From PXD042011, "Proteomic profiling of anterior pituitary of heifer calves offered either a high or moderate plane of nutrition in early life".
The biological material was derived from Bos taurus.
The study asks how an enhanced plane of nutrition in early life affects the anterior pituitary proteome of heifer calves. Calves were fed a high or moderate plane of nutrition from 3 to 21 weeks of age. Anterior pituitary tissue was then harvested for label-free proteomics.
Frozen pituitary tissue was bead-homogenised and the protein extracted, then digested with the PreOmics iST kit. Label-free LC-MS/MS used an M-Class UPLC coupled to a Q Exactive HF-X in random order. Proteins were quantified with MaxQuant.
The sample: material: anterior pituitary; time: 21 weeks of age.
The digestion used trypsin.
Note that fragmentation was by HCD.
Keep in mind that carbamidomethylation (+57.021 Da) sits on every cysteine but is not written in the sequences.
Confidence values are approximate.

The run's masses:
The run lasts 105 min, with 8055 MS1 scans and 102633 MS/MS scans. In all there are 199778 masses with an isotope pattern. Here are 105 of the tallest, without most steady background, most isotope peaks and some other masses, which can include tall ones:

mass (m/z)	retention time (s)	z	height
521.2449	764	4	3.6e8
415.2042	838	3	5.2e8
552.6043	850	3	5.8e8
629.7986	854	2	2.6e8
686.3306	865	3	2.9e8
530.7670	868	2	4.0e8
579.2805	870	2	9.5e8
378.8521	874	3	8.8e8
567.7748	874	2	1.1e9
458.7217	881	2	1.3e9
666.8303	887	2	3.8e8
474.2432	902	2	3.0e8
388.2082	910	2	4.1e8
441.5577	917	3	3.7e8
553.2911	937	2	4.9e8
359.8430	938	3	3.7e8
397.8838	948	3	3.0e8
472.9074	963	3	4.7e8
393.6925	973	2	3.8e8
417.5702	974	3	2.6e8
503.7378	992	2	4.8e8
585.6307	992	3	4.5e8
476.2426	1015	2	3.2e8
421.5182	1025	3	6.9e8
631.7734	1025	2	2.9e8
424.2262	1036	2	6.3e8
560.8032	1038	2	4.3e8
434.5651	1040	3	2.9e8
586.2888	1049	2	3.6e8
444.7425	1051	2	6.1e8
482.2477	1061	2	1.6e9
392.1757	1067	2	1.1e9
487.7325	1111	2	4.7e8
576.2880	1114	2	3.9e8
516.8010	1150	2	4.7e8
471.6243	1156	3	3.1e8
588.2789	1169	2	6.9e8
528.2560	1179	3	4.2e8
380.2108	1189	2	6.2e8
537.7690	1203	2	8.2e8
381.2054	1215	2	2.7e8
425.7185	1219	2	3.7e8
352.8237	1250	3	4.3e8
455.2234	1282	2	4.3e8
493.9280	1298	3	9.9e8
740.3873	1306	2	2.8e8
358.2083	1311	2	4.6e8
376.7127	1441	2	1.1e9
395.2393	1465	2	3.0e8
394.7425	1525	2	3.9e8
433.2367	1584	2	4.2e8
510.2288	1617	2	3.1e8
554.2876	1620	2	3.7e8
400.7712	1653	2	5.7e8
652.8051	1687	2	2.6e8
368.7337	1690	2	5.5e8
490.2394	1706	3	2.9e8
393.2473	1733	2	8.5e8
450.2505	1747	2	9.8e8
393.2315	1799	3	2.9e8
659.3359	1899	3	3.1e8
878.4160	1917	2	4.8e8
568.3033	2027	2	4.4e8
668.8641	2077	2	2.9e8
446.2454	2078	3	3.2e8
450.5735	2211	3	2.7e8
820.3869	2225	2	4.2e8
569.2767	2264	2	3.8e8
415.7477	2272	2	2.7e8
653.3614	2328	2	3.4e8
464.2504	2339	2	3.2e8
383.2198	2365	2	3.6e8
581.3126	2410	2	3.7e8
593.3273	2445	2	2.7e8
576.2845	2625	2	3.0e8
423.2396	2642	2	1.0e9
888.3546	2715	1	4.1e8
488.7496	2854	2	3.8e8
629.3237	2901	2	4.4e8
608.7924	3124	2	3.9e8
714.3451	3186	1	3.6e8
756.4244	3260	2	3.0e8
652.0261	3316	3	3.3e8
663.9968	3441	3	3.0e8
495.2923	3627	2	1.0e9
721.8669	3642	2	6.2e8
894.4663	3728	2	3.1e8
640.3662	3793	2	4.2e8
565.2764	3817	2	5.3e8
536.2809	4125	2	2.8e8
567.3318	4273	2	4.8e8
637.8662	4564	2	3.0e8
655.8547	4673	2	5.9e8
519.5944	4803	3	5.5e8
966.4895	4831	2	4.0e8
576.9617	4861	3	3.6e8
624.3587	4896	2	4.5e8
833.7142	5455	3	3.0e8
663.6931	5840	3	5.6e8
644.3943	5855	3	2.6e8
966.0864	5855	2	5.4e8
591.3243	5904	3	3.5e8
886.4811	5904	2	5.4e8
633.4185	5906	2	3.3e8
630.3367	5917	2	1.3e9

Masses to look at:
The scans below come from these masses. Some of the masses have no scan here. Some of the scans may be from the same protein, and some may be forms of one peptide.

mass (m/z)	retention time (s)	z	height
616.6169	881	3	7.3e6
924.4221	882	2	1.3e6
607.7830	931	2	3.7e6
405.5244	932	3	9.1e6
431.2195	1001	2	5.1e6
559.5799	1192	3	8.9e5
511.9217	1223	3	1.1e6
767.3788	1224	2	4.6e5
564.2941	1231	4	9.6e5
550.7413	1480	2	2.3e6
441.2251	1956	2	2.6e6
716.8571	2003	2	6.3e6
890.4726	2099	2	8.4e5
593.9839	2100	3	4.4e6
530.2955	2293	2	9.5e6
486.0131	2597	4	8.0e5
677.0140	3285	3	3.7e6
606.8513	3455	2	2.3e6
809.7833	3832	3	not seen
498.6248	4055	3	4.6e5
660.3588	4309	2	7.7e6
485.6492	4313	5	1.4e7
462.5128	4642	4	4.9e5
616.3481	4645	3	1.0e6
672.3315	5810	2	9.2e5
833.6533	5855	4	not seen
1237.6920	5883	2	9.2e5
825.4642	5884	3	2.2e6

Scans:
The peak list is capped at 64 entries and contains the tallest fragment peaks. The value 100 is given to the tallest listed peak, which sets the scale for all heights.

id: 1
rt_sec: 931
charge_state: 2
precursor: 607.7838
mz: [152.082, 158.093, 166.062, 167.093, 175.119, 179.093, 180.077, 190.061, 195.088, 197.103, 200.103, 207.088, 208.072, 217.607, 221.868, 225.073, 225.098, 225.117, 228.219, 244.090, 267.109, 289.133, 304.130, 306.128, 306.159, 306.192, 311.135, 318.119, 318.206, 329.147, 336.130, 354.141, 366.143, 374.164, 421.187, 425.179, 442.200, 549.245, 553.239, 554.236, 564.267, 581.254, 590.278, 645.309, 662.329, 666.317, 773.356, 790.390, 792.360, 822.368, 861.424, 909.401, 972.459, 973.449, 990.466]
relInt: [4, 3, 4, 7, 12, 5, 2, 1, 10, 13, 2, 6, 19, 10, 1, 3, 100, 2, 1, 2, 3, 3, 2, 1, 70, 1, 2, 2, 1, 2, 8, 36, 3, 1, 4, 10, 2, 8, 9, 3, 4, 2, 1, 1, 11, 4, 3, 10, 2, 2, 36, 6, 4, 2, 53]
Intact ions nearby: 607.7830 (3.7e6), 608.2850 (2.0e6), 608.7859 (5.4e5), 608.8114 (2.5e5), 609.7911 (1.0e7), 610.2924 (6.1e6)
Plausible peptides: {"SHEAQIQDMR": 0.99}
Assigned peaks: 175.119 -> y1 +R, 306.159 -> y2 +M, 421.187 -> y3 +D, 549.245 -> y4 +Q, 662.329 -> y5 +I, 790.390 -> y6 +Q, 861.424 -> y7 +A, 990.466 -> y8 +E, 564.267 -> y9²⁺ +H, 225.098 -> b2 +SH, 354.141 -> b3 +E, 425.179 -> b4 +A, 553.239 -> b5 +Q, 666.317 -> b6 +I, 909.401 -> b8 +QD, 158.093 -> y1-NH3, 289.133 -> y2-NH3, 645.309 -> y5-NH3, 773.356 -> y6-NH3, 972.459 -> y8-H2O, 973.449 -> y8-NH3, 207.088 -> b2-H2O, 336.130 -> b3-H2O, 197.103 -> a2, 200.103 -> AQ internal, 267.109 -> HE internal, 311.135 -> EAQ-H2O internal, 329.147 -> EAQ internal

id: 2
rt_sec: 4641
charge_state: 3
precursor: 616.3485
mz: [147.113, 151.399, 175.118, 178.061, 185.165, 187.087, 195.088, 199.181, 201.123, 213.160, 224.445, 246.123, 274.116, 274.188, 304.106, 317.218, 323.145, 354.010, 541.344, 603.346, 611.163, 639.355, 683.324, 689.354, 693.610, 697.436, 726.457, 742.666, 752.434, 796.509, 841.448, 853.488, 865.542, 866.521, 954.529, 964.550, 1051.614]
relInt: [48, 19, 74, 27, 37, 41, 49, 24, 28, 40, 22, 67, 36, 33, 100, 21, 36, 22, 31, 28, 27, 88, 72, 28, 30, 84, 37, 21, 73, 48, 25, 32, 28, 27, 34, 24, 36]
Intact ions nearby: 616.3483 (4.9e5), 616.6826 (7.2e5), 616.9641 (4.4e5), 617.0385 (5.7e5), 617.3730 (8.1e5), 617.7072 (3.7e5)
Plausible peptides: {"GHQGFGVLSVILANHAVK": 0.99}
Assigned peaks: 147.113 -> y1 +K, 317.218 -> y3 +AV, 639.355 -> y6 +ANH, 752.434 -> y7 +L, 1051.614 -> y10 +SVI, 195.088 -> b2 +GH, 323.145 -> b3 +Q, 683.324 -> b7
Likely also present: LRDNGVSVLVVGVGPVLR (3+, m/z 617.04): 175.118 -> y1, 541.344 -> y5, 697.436 -> y7, 841.448 -> b8, 954.529 -> b9

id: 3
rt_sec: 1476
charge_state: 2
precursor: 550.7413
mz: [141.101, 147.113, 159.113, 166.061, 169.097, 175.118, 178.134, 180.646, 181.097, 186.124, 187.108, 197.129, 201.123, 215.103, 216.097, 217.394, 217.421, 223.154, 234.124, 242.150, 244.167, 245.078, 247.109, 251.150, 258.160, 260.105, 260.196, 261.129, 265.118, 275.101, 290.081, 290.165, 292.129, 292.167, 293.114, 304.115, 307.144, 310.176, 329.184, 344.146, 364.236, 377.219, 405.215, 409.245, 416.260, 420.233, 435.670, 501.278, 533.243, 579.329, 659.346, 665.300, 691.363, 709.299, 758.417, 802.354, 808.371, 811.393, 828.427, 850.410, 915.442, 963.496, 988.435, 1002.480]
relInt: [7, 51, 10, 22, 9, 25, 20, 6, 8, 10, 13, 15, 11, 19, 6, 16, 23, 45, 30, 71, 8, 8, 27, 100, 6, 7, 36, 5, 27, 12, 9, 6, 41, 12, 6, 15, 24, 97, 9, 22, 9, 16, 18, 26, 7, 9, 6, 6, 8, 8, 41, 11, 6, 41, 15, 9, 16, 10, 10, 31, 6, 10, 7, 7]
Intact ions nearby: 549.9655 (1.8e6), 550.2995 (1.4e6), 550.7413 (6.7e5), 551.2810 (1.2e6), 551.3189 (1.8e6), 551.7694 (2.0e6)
Plausible peptides: {"EYVCELCK": 0.95}
Assigned peaks: 147.113 -> y1 +K, 307.144 -> y2 +C, 420.233 -> y3 +L, 709.299 -> y5 +CE, 808.371 -> y6 +V, 293.114 -> b2 +EY, 275.101 -> b2-H2O, 265.118 -> a2
Likely also present: VDEVGGEALGR (2+, m/z 551.28): 175.118 -> y1, 215.103 -> b2, 344.146 -> b3, 416.260 -> y4, 659.346 -> y7, 758.417 -> y8, 1002.480 -> y10

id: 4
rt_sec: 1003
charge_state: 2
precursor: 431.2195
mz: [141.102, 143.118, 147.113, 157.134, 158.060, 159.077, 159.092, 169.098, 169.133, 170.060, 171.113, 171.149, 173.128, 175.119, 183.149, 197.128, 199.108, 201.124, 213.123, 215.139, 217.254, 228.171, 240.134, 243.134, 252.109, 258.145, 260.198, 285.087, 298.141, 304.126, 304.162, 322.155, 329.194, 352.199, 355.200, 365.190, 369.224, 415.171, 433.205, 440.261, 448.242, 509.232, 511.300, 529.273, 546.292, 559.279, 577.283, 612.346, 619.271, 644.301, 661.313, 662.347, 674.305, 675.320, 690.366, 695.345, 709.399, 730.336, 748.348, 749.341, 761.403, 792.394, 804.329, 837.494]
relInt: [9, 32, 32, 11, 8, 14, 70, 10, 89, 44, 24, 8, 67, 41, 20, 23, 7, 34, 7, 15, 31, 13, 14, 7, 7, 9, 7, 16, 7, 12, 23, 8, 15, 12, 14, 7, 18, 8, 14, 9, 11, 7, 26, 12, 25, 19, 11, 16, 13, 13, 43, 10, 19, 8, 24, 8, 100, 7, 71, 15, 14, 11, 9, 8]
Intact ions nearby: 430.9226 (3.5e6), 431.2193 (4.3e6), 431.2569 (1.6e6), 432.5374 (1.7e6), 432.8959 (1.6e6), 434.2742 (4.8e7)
Plausible peptides: {"LSDLEER": 0.35, "ISDLEER": 0.30, "LSDIEER": 0.30}
I/L variants: identical fragment masses.
Assigned peaks (top candidate): 175.119 -> y1 +R, 304.162 -> y2 +E, 433.205 -> y3 +E, 546.292 -> y4 +L, 661.313 -> y5 +D, 748.348 -> y6 +S, 201.124 -> b2 +LS, 322.155 -> y5-H2O²⁺, 730.336 -> y6-H2O, 298.141 -> b3-H2O, 173.128 -> a2

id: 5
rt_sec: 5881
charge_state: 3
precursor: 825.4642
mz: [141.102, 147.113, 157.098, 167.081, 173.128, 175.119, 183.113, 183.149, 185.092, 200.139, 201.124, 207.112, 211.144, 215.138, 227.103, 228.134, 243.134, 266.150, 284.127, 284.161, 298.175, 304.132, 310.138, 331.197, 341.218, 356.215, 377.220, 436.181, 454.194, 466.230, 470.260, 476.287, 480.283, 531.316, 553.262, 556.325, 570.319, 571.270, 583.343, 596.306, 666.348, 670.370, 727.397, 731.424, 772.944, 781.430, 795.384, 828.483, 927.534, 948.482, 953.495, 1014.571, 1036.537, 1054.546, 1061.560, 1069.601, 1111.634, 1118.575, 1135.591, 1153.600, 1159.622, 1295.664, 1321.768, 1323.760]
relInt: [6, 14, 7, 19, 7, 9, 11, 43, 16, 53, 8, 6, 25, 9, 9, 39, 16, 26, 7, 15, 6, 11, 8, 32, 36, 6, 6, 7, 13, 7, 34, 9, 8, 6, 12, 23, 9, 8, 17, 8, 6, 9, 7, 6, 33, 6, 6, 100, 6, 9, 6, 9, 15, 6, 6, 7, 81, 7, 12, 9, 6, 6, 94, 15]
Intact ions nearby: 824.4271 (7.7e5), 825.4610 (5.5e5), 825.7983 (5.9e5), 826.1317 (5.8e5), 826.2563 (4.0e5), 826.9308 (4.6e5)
Plausible peptides: {"NLLEISGPETVPLPSVPSISLPSK": 0.99}
Assigned peaks: 147.113 -> y1 +K, 331.197 -> y3 +PS, 531.316 -> y5 +SL, 731.424 -> y7 +SI, 828.483 -> y8 +P, 1014.571 -> y10 +SV, 1111.634 -> y11 +P, 556.325 -> y11²⁺, 1321.768 -> y13 +PL, 228.134 -> b2 +NL, 341.218 -> b3 +L, 470.260 -> b4 +E, 583.343 -> b5 +I, 670.370 -> b6 +S, 727.397 -> b7 +G, 953.495 -> b9 +PE, 1054.546 -> b10 +T, 1153.600 -> b11 +V, 157.098 -> y3-H2O²⁺, 1036.537 -> b10-H2O, 1135.591 -> b11-H2O, 200.139 -> a2, 167.081 -> PS-H2O internal, 173.128 -> IS-CO internal, 183.113 -> IS-H2O internal, 183.149 -> PL-CO internal, 185.092 -> PS internal, 201.124 -> IS internal, 211.144 -> PL internal, 215.138 -> LE-CO internal, 227.103 -> PE internal, 243.134 -> LE internal, 266.150 -> PSV-H2O internal, 284.161 -> PSV internal, 298.175 -> TVP internal, 356.215 -> LLE internal

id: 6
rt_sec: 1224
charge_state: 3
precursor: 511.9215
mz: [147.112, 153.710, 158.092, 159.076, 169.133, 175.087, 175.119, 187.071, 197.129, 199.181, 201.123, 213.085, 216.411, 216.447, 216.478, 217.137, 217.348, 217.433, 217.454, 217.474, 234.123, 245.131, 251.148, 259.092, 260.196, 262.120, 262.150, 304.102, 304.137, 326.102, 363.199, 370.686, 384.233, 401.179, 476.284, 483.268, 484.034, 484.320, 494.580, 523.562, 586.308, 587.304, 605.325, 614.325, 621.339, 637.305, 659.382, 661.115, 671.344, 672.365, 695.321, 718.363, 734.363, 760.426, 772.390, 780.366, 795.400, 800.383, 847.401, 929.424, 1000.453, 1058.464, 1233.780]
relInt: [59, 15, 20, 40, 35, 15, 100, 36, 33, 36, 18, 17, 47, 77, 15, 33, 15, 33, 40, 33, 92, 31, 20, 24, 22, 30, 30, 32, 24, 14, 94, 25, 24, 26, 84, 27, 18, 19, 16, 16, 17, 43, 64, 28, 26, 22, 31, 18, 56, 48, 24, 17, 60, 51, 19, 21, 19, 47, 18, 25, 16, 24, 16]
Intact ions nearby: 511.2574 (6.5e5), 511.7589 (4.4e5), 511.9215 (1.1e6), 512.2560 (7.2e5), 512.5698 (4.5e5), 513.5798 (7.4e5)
Plausible peptides: {"RNLETGEEELTSR": 0.99}
Assigned peaks: 175.119 -> y1 +R, 262.150 -> y2 +S, 363.199 -> y3 +T, 476.284 -> y4 +L, 605.325 -> y5 +E, 734.363 -> y6 +E, 384.233 -> b3 +RNL, 614.325 -> b5 +ET, 671.344 -> b6 +G, 800.383 -> b7 +E, 929.424 -> b8 +E, 1058.464 -> b9 +E, 158.092 -> y1-NH3, 587.304 -> y5-H2O, 772.390 -> a7

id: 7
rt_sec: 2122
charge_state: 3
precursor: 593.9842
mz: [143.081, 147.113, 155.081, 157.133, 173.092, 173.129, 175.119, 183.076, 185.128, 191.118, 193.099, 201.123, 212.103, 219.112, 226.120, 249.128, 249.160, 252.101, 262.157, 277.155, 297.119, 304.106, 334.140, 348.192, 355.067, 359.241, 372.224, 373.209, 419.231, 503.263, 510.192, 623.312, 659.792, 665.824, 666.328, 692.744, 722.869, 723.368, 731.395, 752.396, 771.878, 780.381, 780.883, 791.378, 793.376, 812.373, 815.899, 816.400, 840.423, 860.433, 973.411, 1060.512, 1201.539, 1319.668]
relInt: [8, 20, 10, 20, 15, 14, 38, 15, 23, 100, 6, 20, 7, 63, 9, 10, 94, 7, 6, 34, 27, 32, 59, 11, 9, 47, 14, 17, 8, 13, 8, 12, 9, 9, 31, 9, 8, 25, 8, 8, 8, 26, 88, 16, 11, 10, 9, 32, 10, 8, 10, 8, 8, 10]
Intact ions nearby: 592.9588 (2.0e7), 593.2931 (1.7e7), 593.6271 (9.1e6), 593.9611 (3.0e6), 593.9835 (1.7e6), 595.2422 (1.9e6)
Plausible peptides: {"YIAIASTTVETKEPEK": 0.90}
Assigned peaks: 147.113 -> y1 +K, 373.209 -> y3 +PE, 731.395 -> y6 +TKE, 860.433 -> y7 +E, 1319.668 -> y12, 752.396 -> y14²⁺ +AI, 277.155 -> b2 +YI, 348.192 -> b3 +A, 249.160 -> a2

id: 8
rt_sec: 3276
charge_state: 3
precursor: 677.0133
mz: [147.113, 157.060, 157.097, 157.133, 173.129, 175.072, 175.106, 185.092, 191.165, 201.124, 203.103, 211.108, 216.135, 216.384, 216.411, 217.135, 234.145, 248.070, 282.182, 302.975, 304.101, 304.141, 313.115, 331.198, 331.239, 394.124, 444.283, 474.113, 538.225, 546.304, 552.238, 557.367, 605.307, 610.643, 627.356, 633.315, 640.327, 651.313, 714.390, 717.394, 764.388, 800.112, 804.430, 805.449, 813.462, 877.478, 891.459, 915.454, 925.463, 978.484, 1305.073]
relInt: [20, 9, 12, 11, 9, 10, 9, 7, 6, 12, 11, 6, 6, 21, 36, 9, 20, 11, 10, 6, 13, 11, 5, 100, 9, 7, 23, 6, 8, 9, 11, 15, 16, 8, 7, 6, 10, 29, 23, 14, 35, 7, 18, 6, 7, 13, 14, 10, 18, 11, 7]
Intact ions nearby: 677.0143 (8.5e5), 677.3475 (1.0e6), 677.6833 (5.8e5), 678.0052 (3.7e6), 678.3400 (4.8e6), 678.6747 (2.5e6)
Plausible peptides: {"IADDHVILSSSSSCLLPSK": 0.99}
Assigned peaks: 147.113 -> y1 +K, 234.145 -> y2 +S, 331.198 -> y3 +P, 444.283 -> y4 +L, 557.367 -> y5 +L, 717.394 -> y6 +C, 804.430 -> y7 +S, 891.459 -> y8 +S, 978.484 -> y9 +S, 633.315 -> y12²⁺ +LSS, 552.238 -> b5, 651.313 -> b6 +V, 764.388 -> b7 +I, 877.478 -> b8 +L, 216.135 -> y2-H2O, 157.097 -> y3-H2O²⁺, 157.133 -> a2, 157.060 -> SS-H2O internal, 173.129 -> LS-CO internal, 175.072 -> SS internal, 185.092 -> PS internal, 201.124 -> LS internal, 248.070 -> SC internal

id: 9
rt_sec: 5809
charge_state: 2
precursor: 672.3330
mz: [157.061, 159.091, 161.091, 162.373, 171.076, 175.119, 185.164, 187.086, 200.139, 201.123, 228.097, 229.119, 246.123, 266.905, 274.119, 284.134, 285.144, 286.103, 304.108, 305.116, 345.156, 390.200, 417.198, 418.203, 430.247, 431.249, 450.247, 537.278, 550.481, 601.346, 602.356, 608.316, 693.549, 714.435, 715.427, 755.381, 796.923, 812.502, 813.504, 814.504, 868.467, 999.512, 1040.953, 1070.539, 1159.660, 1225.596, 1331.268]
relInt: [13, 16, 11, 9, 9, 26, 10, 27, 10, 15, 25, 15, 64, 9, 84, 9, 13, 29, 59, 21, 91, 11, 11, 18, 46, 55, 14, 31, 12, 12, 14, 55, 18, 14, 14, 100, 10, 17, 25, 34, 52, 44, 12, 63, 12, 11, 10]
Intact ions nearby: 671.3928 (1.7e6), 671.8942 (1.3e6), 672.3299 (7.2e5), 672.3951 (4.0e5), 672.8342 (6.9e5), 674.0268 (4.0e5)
Plausible peptides: {"SWAMLFASAGFR": 0.99}
Assigned peaks: 175.119 -> y1 +R, 450.247 -> y4 +AGF, 537.278 -> y5 +S, 608.316 -> y6 +A, 755.381 -> y7 +F, 868.467 -> y8 +L, 999.512 -> y9 +M, 1070.539 -> y10 +A, 274.119 -> b2 +SW, 345.156 -> b3 +A, 246.123 -> a2, 159.091 -> imm. W

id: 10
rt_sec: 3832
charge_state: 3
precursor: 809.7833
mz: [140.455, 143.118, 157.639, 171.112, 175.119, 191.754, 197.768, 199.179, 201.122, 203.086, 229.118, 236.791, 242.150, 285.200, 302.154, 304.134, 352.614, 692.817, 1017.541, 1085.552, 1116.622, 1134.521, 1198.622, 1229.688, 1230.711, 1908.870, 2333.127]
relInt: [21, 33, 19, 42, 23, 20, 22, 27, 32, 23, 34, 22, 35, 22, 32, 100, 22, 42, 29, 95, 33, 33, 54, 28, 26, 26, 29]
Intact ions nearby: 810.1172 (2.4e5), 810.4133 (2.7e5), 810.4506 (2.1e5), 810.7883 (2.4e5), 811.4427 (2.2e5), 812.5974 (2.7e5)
Plausible peptides: {"GLAIQHPATQVLIGTDSITNLHK": 0.90}
Assigned peaks: 1085.552 -> y10, 1198.622 -> y11 +I, 171.112 -> b2 +GL, 242.150 -> b3 +A, 1017.541 -> b10, 1116.622 -> b11 +V, 1229.688 -> b12 +L, 143.118 -> a2

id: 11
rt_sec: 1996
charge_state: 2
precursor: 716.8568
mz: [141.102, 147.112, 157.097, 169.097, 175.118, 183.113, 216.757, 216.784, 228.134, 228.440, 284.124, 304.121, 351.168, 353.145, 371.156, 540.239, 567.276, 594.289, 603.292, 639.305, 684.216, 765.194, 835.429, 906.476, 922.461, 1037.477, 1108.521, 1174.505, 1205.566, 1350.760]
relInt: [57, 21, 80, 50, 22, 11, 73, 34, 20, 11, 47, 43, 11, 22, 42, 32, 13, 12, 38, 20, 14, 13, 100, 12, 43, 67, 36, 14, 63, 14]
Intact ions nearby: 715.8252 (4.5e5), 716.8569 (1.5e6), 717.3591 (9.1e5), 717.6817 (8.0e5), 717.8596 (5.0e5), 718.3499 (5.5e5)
Plausible peptides: {"GVAPADSPVVYSDR": 0.99}
Assigned peaks: 175.118 -> y1 +R, 540.239 -> y4 +YSD, 639.305 -> y5 +V, 835.429 -> y7 +PV, 922.461 -> y8 +S, 1037.477 -> y9 +D, 1108.521 -> y10 +A, 1205.566 -> y11 +P, 603.292 -> y11²⁺, 157.097 -> b2 +GV, 228.134 -> b3 +A, 594.289 -> y11-H2O²⁺, 141.102 -> AP-CO internal, 169.097 -> AP internal, 284.124 -> PAD internal, 371.156 -> PADS internal, 567.276 -> PADSPV internal

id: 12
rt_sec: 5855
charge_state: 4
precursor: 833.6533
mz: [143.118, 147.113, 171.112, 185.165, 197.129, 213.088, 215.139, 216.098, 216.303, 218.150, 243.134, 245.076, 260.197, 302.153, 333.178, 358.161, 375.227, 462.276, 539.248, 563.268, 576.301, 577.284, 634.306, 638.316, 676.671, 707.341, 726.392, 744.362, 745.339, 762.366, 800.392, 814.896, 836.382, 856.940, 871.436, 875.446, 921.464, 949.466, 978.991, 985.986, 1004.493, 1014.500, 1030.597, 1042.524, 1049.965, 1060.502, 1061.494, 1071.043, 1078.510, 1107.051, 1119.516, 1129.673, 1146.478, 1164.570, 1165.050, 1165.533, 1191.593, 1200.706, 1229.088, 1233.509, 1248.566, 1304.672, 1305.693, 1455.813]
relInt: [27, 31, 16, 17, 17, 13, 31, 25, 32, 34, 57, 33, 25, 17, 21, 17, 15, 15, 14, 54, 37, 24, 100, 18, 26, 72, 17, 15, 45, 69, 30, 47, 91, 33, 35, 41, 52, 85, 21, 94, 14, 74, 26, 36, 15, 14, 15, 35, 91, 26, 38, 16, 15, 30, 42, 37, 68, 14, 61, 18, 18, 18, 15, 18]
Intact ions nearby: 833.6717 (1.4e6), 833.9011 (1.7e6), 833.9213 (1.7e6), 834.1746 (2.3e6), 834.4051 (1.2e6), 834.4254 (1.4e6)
Plausible peptides: {"RALEQQVEEMRTQLEELEDELQATEDAK": 0.99}
Assigned peaks: 147.113 -> y1 +K, 218.150 -> y2 +A, 333.178 -> y3 +D, 563.268 -> y5 +TE, 634.306 -> y6 +A, 762.366 -> y7 +Q, 875.446 -> y8 +L, 1004.493 -> y9 +E, 1119.516 -> y10 +D, 1248.566 -> y11 +E, 836.382 -> y21³⁺, 726.392 -> b6, 800.392 -> b13²⁺, 856.940 -> b14²⁺ +L, 921.464 -> b15²⁺ +E, 985.986 -> b16²⁺ +E, 1042.524 -> b17²⁺ +L, 1107.051 -> b18²⁺ +E, 1164.570 -> b19²⁺ +D, 1229.088 -> b20²⁺ +E, 744.362 -> y7-H2O, 745.339 -> y7-NH3, 215.139 -> LE-CO internal, 243.134 -> LE internal, 245.076 -> ED internal, 358.161 -> VEE internal
Likely also present: IVKPNGEKPDEFESGISQALLELEMNSDLK (4+, m/z 833.43): 260.197 -> y2, 375.227 -> y3, 576.301 -> y5, 707.341 -> y6, 949.466 -> y8, 1078.510 -> y9, 1191.593 -> y10, 1304.672 -> y11

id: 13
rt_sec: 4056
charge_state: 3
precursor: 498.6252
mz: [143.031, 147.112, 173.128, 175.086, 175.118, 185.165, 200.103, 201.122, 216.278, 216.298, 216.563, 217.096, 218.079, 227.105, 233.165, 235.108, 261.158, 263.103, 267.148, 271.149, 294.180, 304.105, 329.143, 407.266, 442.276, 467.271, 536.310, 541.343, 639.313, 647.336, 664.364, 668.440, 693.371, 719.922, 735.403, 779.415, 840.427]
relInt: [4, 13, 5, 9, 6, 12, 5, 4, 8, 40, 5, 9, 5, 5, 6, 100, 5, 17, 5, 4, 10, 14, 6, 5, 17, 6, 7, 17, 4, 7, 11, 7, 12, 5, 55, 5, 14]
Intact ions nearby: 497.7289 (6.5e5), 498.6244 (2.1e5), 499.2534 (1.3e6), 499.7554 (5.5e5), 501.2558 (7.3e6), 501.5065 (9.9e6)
Plausible peptides: {"RNPVPEFLVGPIR": 0.99}
Assigned peaks: 175.118 -> y1 +R, 442.276 -> y4 +GPI, 541.343 -> y5 +V, 271.149 -> b2 +RN, 467.271 -> b4 +PV, 693.371 -> b6 +PE, 840.427 -> b7 +F

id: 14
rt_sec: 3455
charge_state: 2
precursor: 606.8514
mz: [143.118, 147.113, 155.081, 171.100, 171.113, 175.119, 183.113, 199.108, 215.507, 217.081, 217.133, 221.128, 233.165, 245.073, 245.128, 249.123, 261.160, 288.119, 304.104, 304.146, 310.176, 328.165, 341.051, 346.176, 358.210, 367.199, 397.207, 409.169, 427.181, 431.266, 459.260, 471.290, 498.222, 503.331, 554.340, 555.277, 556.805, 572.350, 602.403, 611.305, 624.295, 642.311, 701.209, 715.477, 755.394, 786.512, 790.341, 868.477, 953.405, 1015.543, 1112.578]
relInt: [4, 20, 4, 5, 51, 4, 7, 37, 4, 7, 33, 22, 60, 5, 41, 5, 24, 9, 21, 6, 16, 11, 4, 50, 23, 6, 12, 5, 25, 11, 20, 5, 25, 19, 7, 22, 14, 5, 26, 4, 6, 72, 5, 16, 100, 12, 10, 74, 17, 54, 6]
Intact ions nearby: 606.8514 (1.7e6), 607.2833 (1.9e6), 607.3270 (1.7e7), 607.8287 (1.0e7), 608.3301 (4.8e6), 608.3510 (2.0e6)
Plausible peptides: {"(pyro)-QVTDALVSLRK": 0.99}
Assigned peaks: 147.113 -> y1 +K, 503.331 -> y4 +SLR, 602.403 -> y5 +V, 715.477 -> y6 +L, 786.512 -> y7 +A, 427.181 -> b4, 498.222 -> b5 +A, 611.305 -> b6 +L, 409.169 -> b4-H2O, 183.113 -> a2
Likely also present: TPFLLSGTSYK (2+, m/z 607.33): 199.108 -> b2, 310.176 -> y2, 346.176 -> b3, 397.207 -> y3, 459.260 -> b4, 555.277 -> y5, 642.311 -> y6, 755.394 -> y7, 868.477 -> y8, 1015.543 -> y9

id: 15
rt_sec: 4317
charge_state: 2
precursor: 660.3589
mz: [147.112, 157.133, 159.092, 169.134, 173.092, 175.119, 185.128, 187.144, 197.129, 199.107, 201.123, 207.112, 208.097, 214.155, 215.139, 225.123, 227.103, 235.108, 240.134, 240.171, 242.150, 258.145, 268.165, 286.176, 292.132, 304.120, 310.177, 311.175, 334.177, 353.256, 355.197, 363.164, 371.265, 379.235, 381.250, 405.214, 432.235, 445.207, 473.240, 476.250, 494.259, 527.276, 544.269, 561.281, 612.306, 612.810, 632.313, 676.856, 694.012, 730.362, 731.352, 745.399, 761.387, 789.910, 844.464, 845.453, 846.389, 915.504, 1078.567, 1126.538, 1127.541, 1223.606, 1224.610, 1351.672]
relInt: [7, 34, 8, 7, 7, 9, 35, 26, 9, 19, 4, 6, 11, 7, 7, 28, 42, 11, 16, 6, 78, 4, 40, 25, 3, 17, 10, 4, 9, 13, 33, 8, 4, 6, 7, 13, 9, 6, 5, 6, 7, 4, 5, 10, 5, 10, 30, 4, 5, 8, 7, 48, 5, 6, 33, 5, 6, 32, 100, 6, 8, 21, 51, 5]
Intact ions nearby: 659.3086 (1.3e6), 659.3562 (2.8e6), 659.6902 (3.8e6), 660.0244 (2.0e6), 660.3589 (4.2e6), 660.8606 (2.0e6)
Plausible peptides: {"LQYAVIAEAWR": 0.99}
Assigned peaks: 175.119 -> y1 +R, 432.235 -> y3 +AW, 561.281 -> y4 +E, 632.313 -> y5 +A, 745.399 -> y6 +I, 844.464 -> y7 +V, 915.504 -> y8 +A, 1078.567 -> y9 +Y, 242.150 -> b2 +LQ, 405.214 -> b3 +Y, 476.250 -> b4 +A, 225.123 -> b2-NH3, 214.155 -> a2, 157.133 -> IA-CO internal, 185.128 -> IA internal, 207.112 -> YA-CO internal, 235.108 -> YA internal, 292.132 -> QY internal, 334.177 -> YAV internal, 363.164 -> QYA internal, 159.092 -> imm. W

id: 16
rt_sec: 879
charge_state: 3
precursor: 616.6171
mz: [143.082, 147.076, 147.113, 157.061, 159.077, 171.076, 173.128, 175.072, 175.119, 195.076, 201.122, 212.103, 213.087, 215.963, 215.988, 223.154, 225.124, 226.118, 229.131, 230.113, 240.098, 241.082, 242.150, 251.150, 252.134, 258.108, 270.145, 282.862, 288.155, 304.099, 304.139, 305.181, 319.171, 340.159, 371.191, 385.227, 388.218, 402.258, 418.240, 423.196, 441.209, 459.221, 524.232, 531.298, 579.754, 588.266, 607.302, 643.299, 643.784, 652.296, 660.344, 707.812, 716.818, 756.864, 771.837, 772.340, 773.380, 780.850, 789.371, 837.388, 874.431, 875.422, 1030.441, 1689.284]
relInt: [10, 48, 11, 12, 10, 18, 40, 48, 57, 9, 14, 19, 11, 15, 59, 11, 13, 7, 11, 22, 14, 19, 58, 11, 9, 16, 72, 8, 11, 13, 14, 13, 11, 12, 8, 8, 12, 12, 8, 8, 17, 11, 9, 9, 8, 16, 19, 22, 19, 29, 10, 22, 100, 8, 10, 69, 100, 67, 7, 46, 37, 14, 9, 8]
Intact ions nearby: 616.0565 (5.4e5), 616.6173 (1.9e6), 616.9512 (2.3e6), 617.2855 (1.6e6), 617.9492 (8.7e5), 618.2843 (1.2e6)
Plausible peptides: {"SSLQEQQEEEEEARR": 0.99}
Assigned peaks: 175.119 -> y1 +R, 402.258 -> y3 +AR, 531.298 -> y4 +E, 660.344 -> y5 +E, 789.371 -> y6 +E, 524.232 -> y8²⁺ +EE, 588.266 -> y9²⁺ +Q, 652.296 -> y10²⁺ +Q, 716.818 -> y11²⁺ +E, 780.850 -> y12²⁺ +Q, 837.388 -> y13²⁺ +L, 175.072 -> b2 +SS, 288.155 -> b3 +L, 385.227 -> y3-NH3, 1030.441 -> y8-NH3, 579.754 -> y9-NH3²⁺, 643.299 -> y10-H2O²⁺, 643.784 -> y10-NH3²⁺, 707.812 -> y11-H2O²⁺, 771.837 -> y12-H2O²⁺, 772.340 -> y12-NH3²⁺, 157.061 -> b2-H2O, 270.145 -> b3-H2O, 147.076 -> a2, 173.128 -> SL-CO internal, 201.122 -> SL internal, 230.113 -> QE-CO internal, 240.098 -> QE-H2O internal, 242.150 -> LQ internal, 258.108 -> QE internal, 371.191 -> LQE internal

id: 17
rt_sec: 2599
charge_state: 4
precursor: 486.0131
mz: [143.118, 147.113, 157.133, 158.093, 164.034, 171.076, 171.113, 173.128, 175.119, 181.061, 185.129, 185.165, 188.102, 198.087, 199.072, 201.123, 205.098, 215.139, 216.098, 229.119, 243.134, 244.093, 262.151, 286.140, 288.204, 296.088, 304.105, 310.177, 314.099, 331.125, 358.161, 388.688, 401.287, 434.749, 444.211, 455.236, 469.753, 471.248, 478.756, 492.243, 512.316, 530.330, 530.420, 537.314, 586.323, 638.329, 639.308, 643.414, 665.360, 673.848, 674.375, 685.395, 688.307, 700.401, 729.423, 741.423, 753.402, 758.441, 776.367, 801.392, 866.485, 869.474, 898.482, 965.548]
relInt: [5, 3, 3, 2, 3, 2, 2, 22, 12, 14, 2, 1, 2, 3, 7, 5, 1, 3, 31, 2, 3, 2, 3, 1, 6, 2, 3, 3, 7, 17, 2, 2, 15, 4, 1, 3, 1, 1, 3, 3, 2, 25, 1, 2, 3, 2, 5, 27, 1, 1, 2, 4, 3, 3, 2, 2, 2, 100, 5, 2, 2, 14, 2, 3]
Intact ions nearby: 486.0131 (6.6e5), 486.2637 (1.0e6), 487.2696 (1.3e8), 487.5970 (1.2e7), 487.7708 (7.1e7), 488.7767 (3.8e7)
Plausible peptides: {"SIAVTRPNNLVHFTESR": 0.90}
Assigned peaks: 175.119 -> y1 +R, 262.151 -> y2 +S, 492.243 -> y4 +TE, 639.308 -> y5 +F, 776.367 -> y6 +H, 388.688 -> y6²⁺, 201.123 -> b2 +SI, 158.093 -> y1-NH3, 173.128 -> a2

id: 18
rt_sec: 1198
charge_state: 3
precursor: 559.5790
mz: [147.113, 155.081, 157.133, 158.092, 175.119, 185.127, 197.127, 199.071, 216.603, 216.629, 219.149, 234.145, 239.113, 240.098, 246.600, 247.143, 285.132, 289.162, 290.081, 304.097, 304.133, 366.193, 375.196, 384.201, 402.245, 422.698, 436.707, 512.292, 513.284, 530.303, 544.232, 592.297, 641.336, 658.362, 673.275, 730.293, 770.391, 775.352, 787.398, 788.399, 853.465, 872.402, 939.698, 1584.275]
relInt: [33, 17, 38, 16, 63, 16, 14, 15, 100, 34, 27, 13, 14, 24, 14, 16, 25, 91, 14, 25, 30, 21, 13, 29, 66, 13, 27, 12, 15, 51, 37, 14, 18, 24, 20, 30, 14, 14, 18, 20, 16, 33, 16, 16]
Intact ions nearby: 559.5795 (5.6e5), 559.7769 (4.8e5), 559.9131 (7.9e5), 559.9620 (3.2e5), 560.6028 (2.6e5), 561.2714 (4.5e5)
Plausible peptides: {"HFVCEGCEQQLGGR": 0.99}
Assigned peaks: 175.119 -> y1 +R, 289.162 -> y3 +GG, 402.245 -> y4 +L, 530.303 -> y5 +Q, 658.362 -> y6 +Q, 787.398 -> y7 +E, 285.132 -> b2 +HF, 384.201 -> b3 +V, 544.232 -> b4 +C, 673.275 -> b5 +E, 730.293 -> b6 +G, 158.092 -> y1-NH3, 641.336 -> y6-NH3, 366.193 -> b3-H2O, 219.149 -> FV-CO internal, 247.143 -> FV internal, 290.081 -> CE internal

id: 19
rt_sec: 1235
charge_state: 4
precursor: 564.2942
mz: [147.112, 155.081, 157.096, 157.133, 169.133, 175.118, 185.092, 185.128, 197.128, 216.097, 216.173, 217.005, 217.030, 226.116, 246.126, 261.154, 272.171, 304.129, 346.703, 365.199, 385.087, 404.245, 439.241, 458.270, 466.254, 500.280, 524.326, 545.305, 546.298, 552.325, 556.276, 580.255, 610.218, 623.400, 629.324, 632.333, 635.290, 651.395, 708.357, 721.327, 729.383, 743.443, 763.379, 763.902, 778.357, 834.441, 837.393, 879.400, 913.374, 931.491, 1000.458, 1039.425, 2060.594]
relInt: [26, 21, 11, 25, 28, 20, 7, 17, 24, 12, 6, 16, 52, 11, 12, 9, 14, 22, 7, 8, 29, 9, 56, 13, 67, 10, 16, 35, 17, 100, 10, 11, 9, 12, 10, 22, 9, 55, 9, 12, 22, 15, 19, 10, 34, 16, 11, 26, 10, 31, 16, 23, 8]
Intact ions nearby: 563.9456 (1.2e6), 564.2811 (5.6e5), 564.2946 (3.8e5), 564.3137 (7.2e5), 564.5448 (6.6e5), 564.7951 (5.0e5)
Plausible peptides: {"RLTEENQGLRAEQPSSSVPR": 0.90}
Assigned peaks: 175.118 -> y1 +R, 272.171 -> y2 +P, 458.270 -> y4 +SV, 545.305 -> y5 +S, 632.333 -> y6 +S, 729.383 -> y7 +P, 365.199 -> y7²⁺, 500.280 -> b4, 629.324 -> b5 +E, 763.379 -> b13²⁺
Likely also present: RGPQLVCTGSDDGTVK (3+, m/z 563.95): 147.112 -> y1, 404.245 -> y4, 439.241 -> b4, 552.325 -> b5, 651.395 -> b6, 778.357 -> y8, 879.400 -> y9, 1039.425 -> y10

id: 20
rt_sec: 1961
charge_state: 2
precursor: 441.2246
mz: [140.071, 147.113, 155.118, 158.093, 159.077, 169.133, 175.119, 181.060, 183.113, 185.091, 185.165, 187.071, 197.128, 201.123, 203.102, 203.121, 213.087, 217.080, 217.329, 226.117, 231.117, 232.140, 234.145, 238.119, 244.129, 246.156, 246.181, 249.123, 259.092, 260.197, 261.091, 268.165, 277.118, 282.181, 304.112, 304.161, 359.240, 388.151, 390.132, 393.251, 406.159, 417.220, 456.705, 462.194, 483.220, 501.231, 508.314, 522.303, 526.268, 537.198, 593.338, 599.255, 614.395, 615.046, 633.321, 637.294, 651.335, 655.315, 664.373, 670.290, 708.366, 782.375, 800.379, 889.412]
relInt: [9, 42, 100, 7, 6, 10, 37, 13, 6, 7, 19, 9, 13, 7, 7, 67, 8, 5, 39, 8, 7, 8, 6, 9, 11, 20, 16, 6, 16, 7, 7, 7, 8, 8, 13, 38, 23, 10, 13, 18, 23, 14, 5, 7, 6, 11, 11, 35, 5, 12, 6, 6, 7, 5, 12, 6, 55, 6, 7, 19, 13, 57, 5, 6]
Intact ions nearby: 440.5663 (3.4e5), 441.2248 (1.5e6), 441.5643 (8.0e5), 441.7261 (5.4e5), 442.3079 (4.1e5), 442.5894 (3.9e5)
Plausible peptides: {"VMEEFVK": 0.99}
Assigned peaks: 147.113 -> y1 +K, 246.181 -> y2 +V, 393.251 -> y3 +F, 651.335 -> y5 +EE, 782.375 -> y6 +M, 231.117 -> b2 +VM, 633.321 -> y5-H2O, 203.121 -> a2, 388.151 -> EEF-H2O internal, 390.132 -> MEE internal, 406.159 -> EEF internal, 537.198 -> MEEF internal

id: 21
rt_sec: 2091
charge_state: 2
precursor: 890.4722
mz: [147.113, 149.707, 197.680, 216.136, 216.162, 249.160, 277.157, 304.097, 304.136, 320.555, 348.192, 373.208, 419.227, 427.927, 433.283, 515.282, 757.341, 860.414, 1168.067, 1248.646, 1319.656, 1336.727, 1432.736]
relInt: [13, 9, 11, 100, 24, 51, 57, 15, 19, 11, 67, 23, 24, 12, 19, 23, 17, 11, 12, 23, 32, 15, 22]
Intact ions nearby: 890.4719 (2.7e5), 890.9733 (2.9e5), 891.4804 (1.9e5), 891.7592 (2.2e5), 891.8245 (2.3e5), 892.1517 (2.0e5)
The same neutral mass as scan 7, at another charge. Shared peaks include that scan's b2, b3, y1, y3 and y12.
Plausible peptides: {"YIAIASTTVETKEPEK": 0.90}
Assigned peaks: 147.113 -> y1 +K, 373.208 -> y3 +PE, 1248.646 -> y11, 1319.656 -> y12 +A, 1432.736 -> y13 +I, 277.157 -> b2 +YI, 348.192 -> b3 +A, 249.160 -> a2

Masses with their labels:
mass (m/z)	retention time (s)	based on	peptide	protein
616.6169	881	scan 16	SSLQEQQEEEEEARR	MYH10
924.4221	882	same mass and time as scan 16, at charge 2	SSLQEQQEEEEEARR	MYH10
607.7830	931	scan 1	SHEAQIQDMR	MYH10
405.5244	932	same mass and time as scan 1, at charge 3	SHEAQIQDMR	MYH10
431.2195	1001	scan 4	LSDLEER (I or L uncertain)	MYH10 (or a close relative)
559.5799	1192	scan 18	HFVCEGCEQQLGGR	LMCD1
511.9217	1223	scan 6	RNLETGEEELTSR	PGAM5
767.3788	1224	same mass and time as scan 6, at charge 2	RNLETGEEELTSR	PGAM5
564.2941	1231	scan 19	RLTEENQGLRAEQPSSSVPR	RABEP2
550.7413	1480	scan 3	EYVCELCK	LMCD1
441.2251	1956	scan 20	VMEEFVK	LMCD1
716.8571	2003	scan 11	GVAPADSPVVYSDR	LMCD1
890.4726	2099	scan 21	YIAIASTTVETKEPEK	GDI2
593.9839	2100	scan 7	YIAIASTTVETKEPEK	GDI2
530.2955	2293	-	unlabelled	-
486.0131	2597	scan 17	SIAVTRPNNLVHFTESR	UBR4
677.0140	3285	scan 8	IADDHVILSSSSSCLLPSK	CRYL1
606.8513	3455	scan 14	(pyro)-QVTDALVSLRK	CRYL1
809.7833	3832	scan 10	GLAIQHPATQVLIGTDSITNLHK	UBR4
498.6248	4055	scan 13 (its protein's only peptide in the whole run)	RNPVPEFLVGPIR	ITGAM (rests on one peptide)
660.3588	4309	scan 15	LQYAVIAEAWR	CRYL1
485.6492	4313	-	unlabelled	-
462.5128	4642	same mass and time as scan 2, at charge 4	GHQGFGVLSVILANHAVK	UBR4
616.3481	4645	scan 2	GHQGFGVLSVILANHAVK	UBR4
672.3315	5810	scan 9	SWAMLFASAGFR	CRYL1
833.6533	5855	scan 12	RALEQQVEEMRTQLEELEDELQATEDAK	MYH10
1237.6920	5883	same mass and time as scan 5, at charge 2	NLLEISGPETVPLPSVPSISLPSK	CHMP4B
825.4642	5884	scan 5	NLLEISGPETVPLPSVPSISLPSK	CHMP4B

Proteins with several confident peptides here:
- Scans 1, 4, 12 and 16: 4 peptides of Myosin-10 (MYH10, Q27991). These scans cover residues 1036-1042, 1189-1198, 1346-1360 and 1535-1562 of its 1976 residues. 1 of the peptides could also come from a close relative.
- Scans 2, 10 and 17: 3 peptides of Ubiquitin protein ligase E3 component n-recognin 4 (UBR4, A0AAA9TU63). These scans cover residues 532-549, 2644-2660 and 4793-4815 of its 5248 residues.
- Scans 3, 11, 18 and 20: 4 peptides of LIM and cysteine-rich domains protein 1 (LMCD1, Q17QE2). These scans cover residues 181-187, 238-259 and 330-343 of its 363 residues.
- Scans 8, 9, 14 and 15: 4 peptides of Lambda-crystallin homolog (CRYL1, Q8SPX7). These scans cover residues 23-34, 44-54, 115-133 and 201-211 of its 321 residues.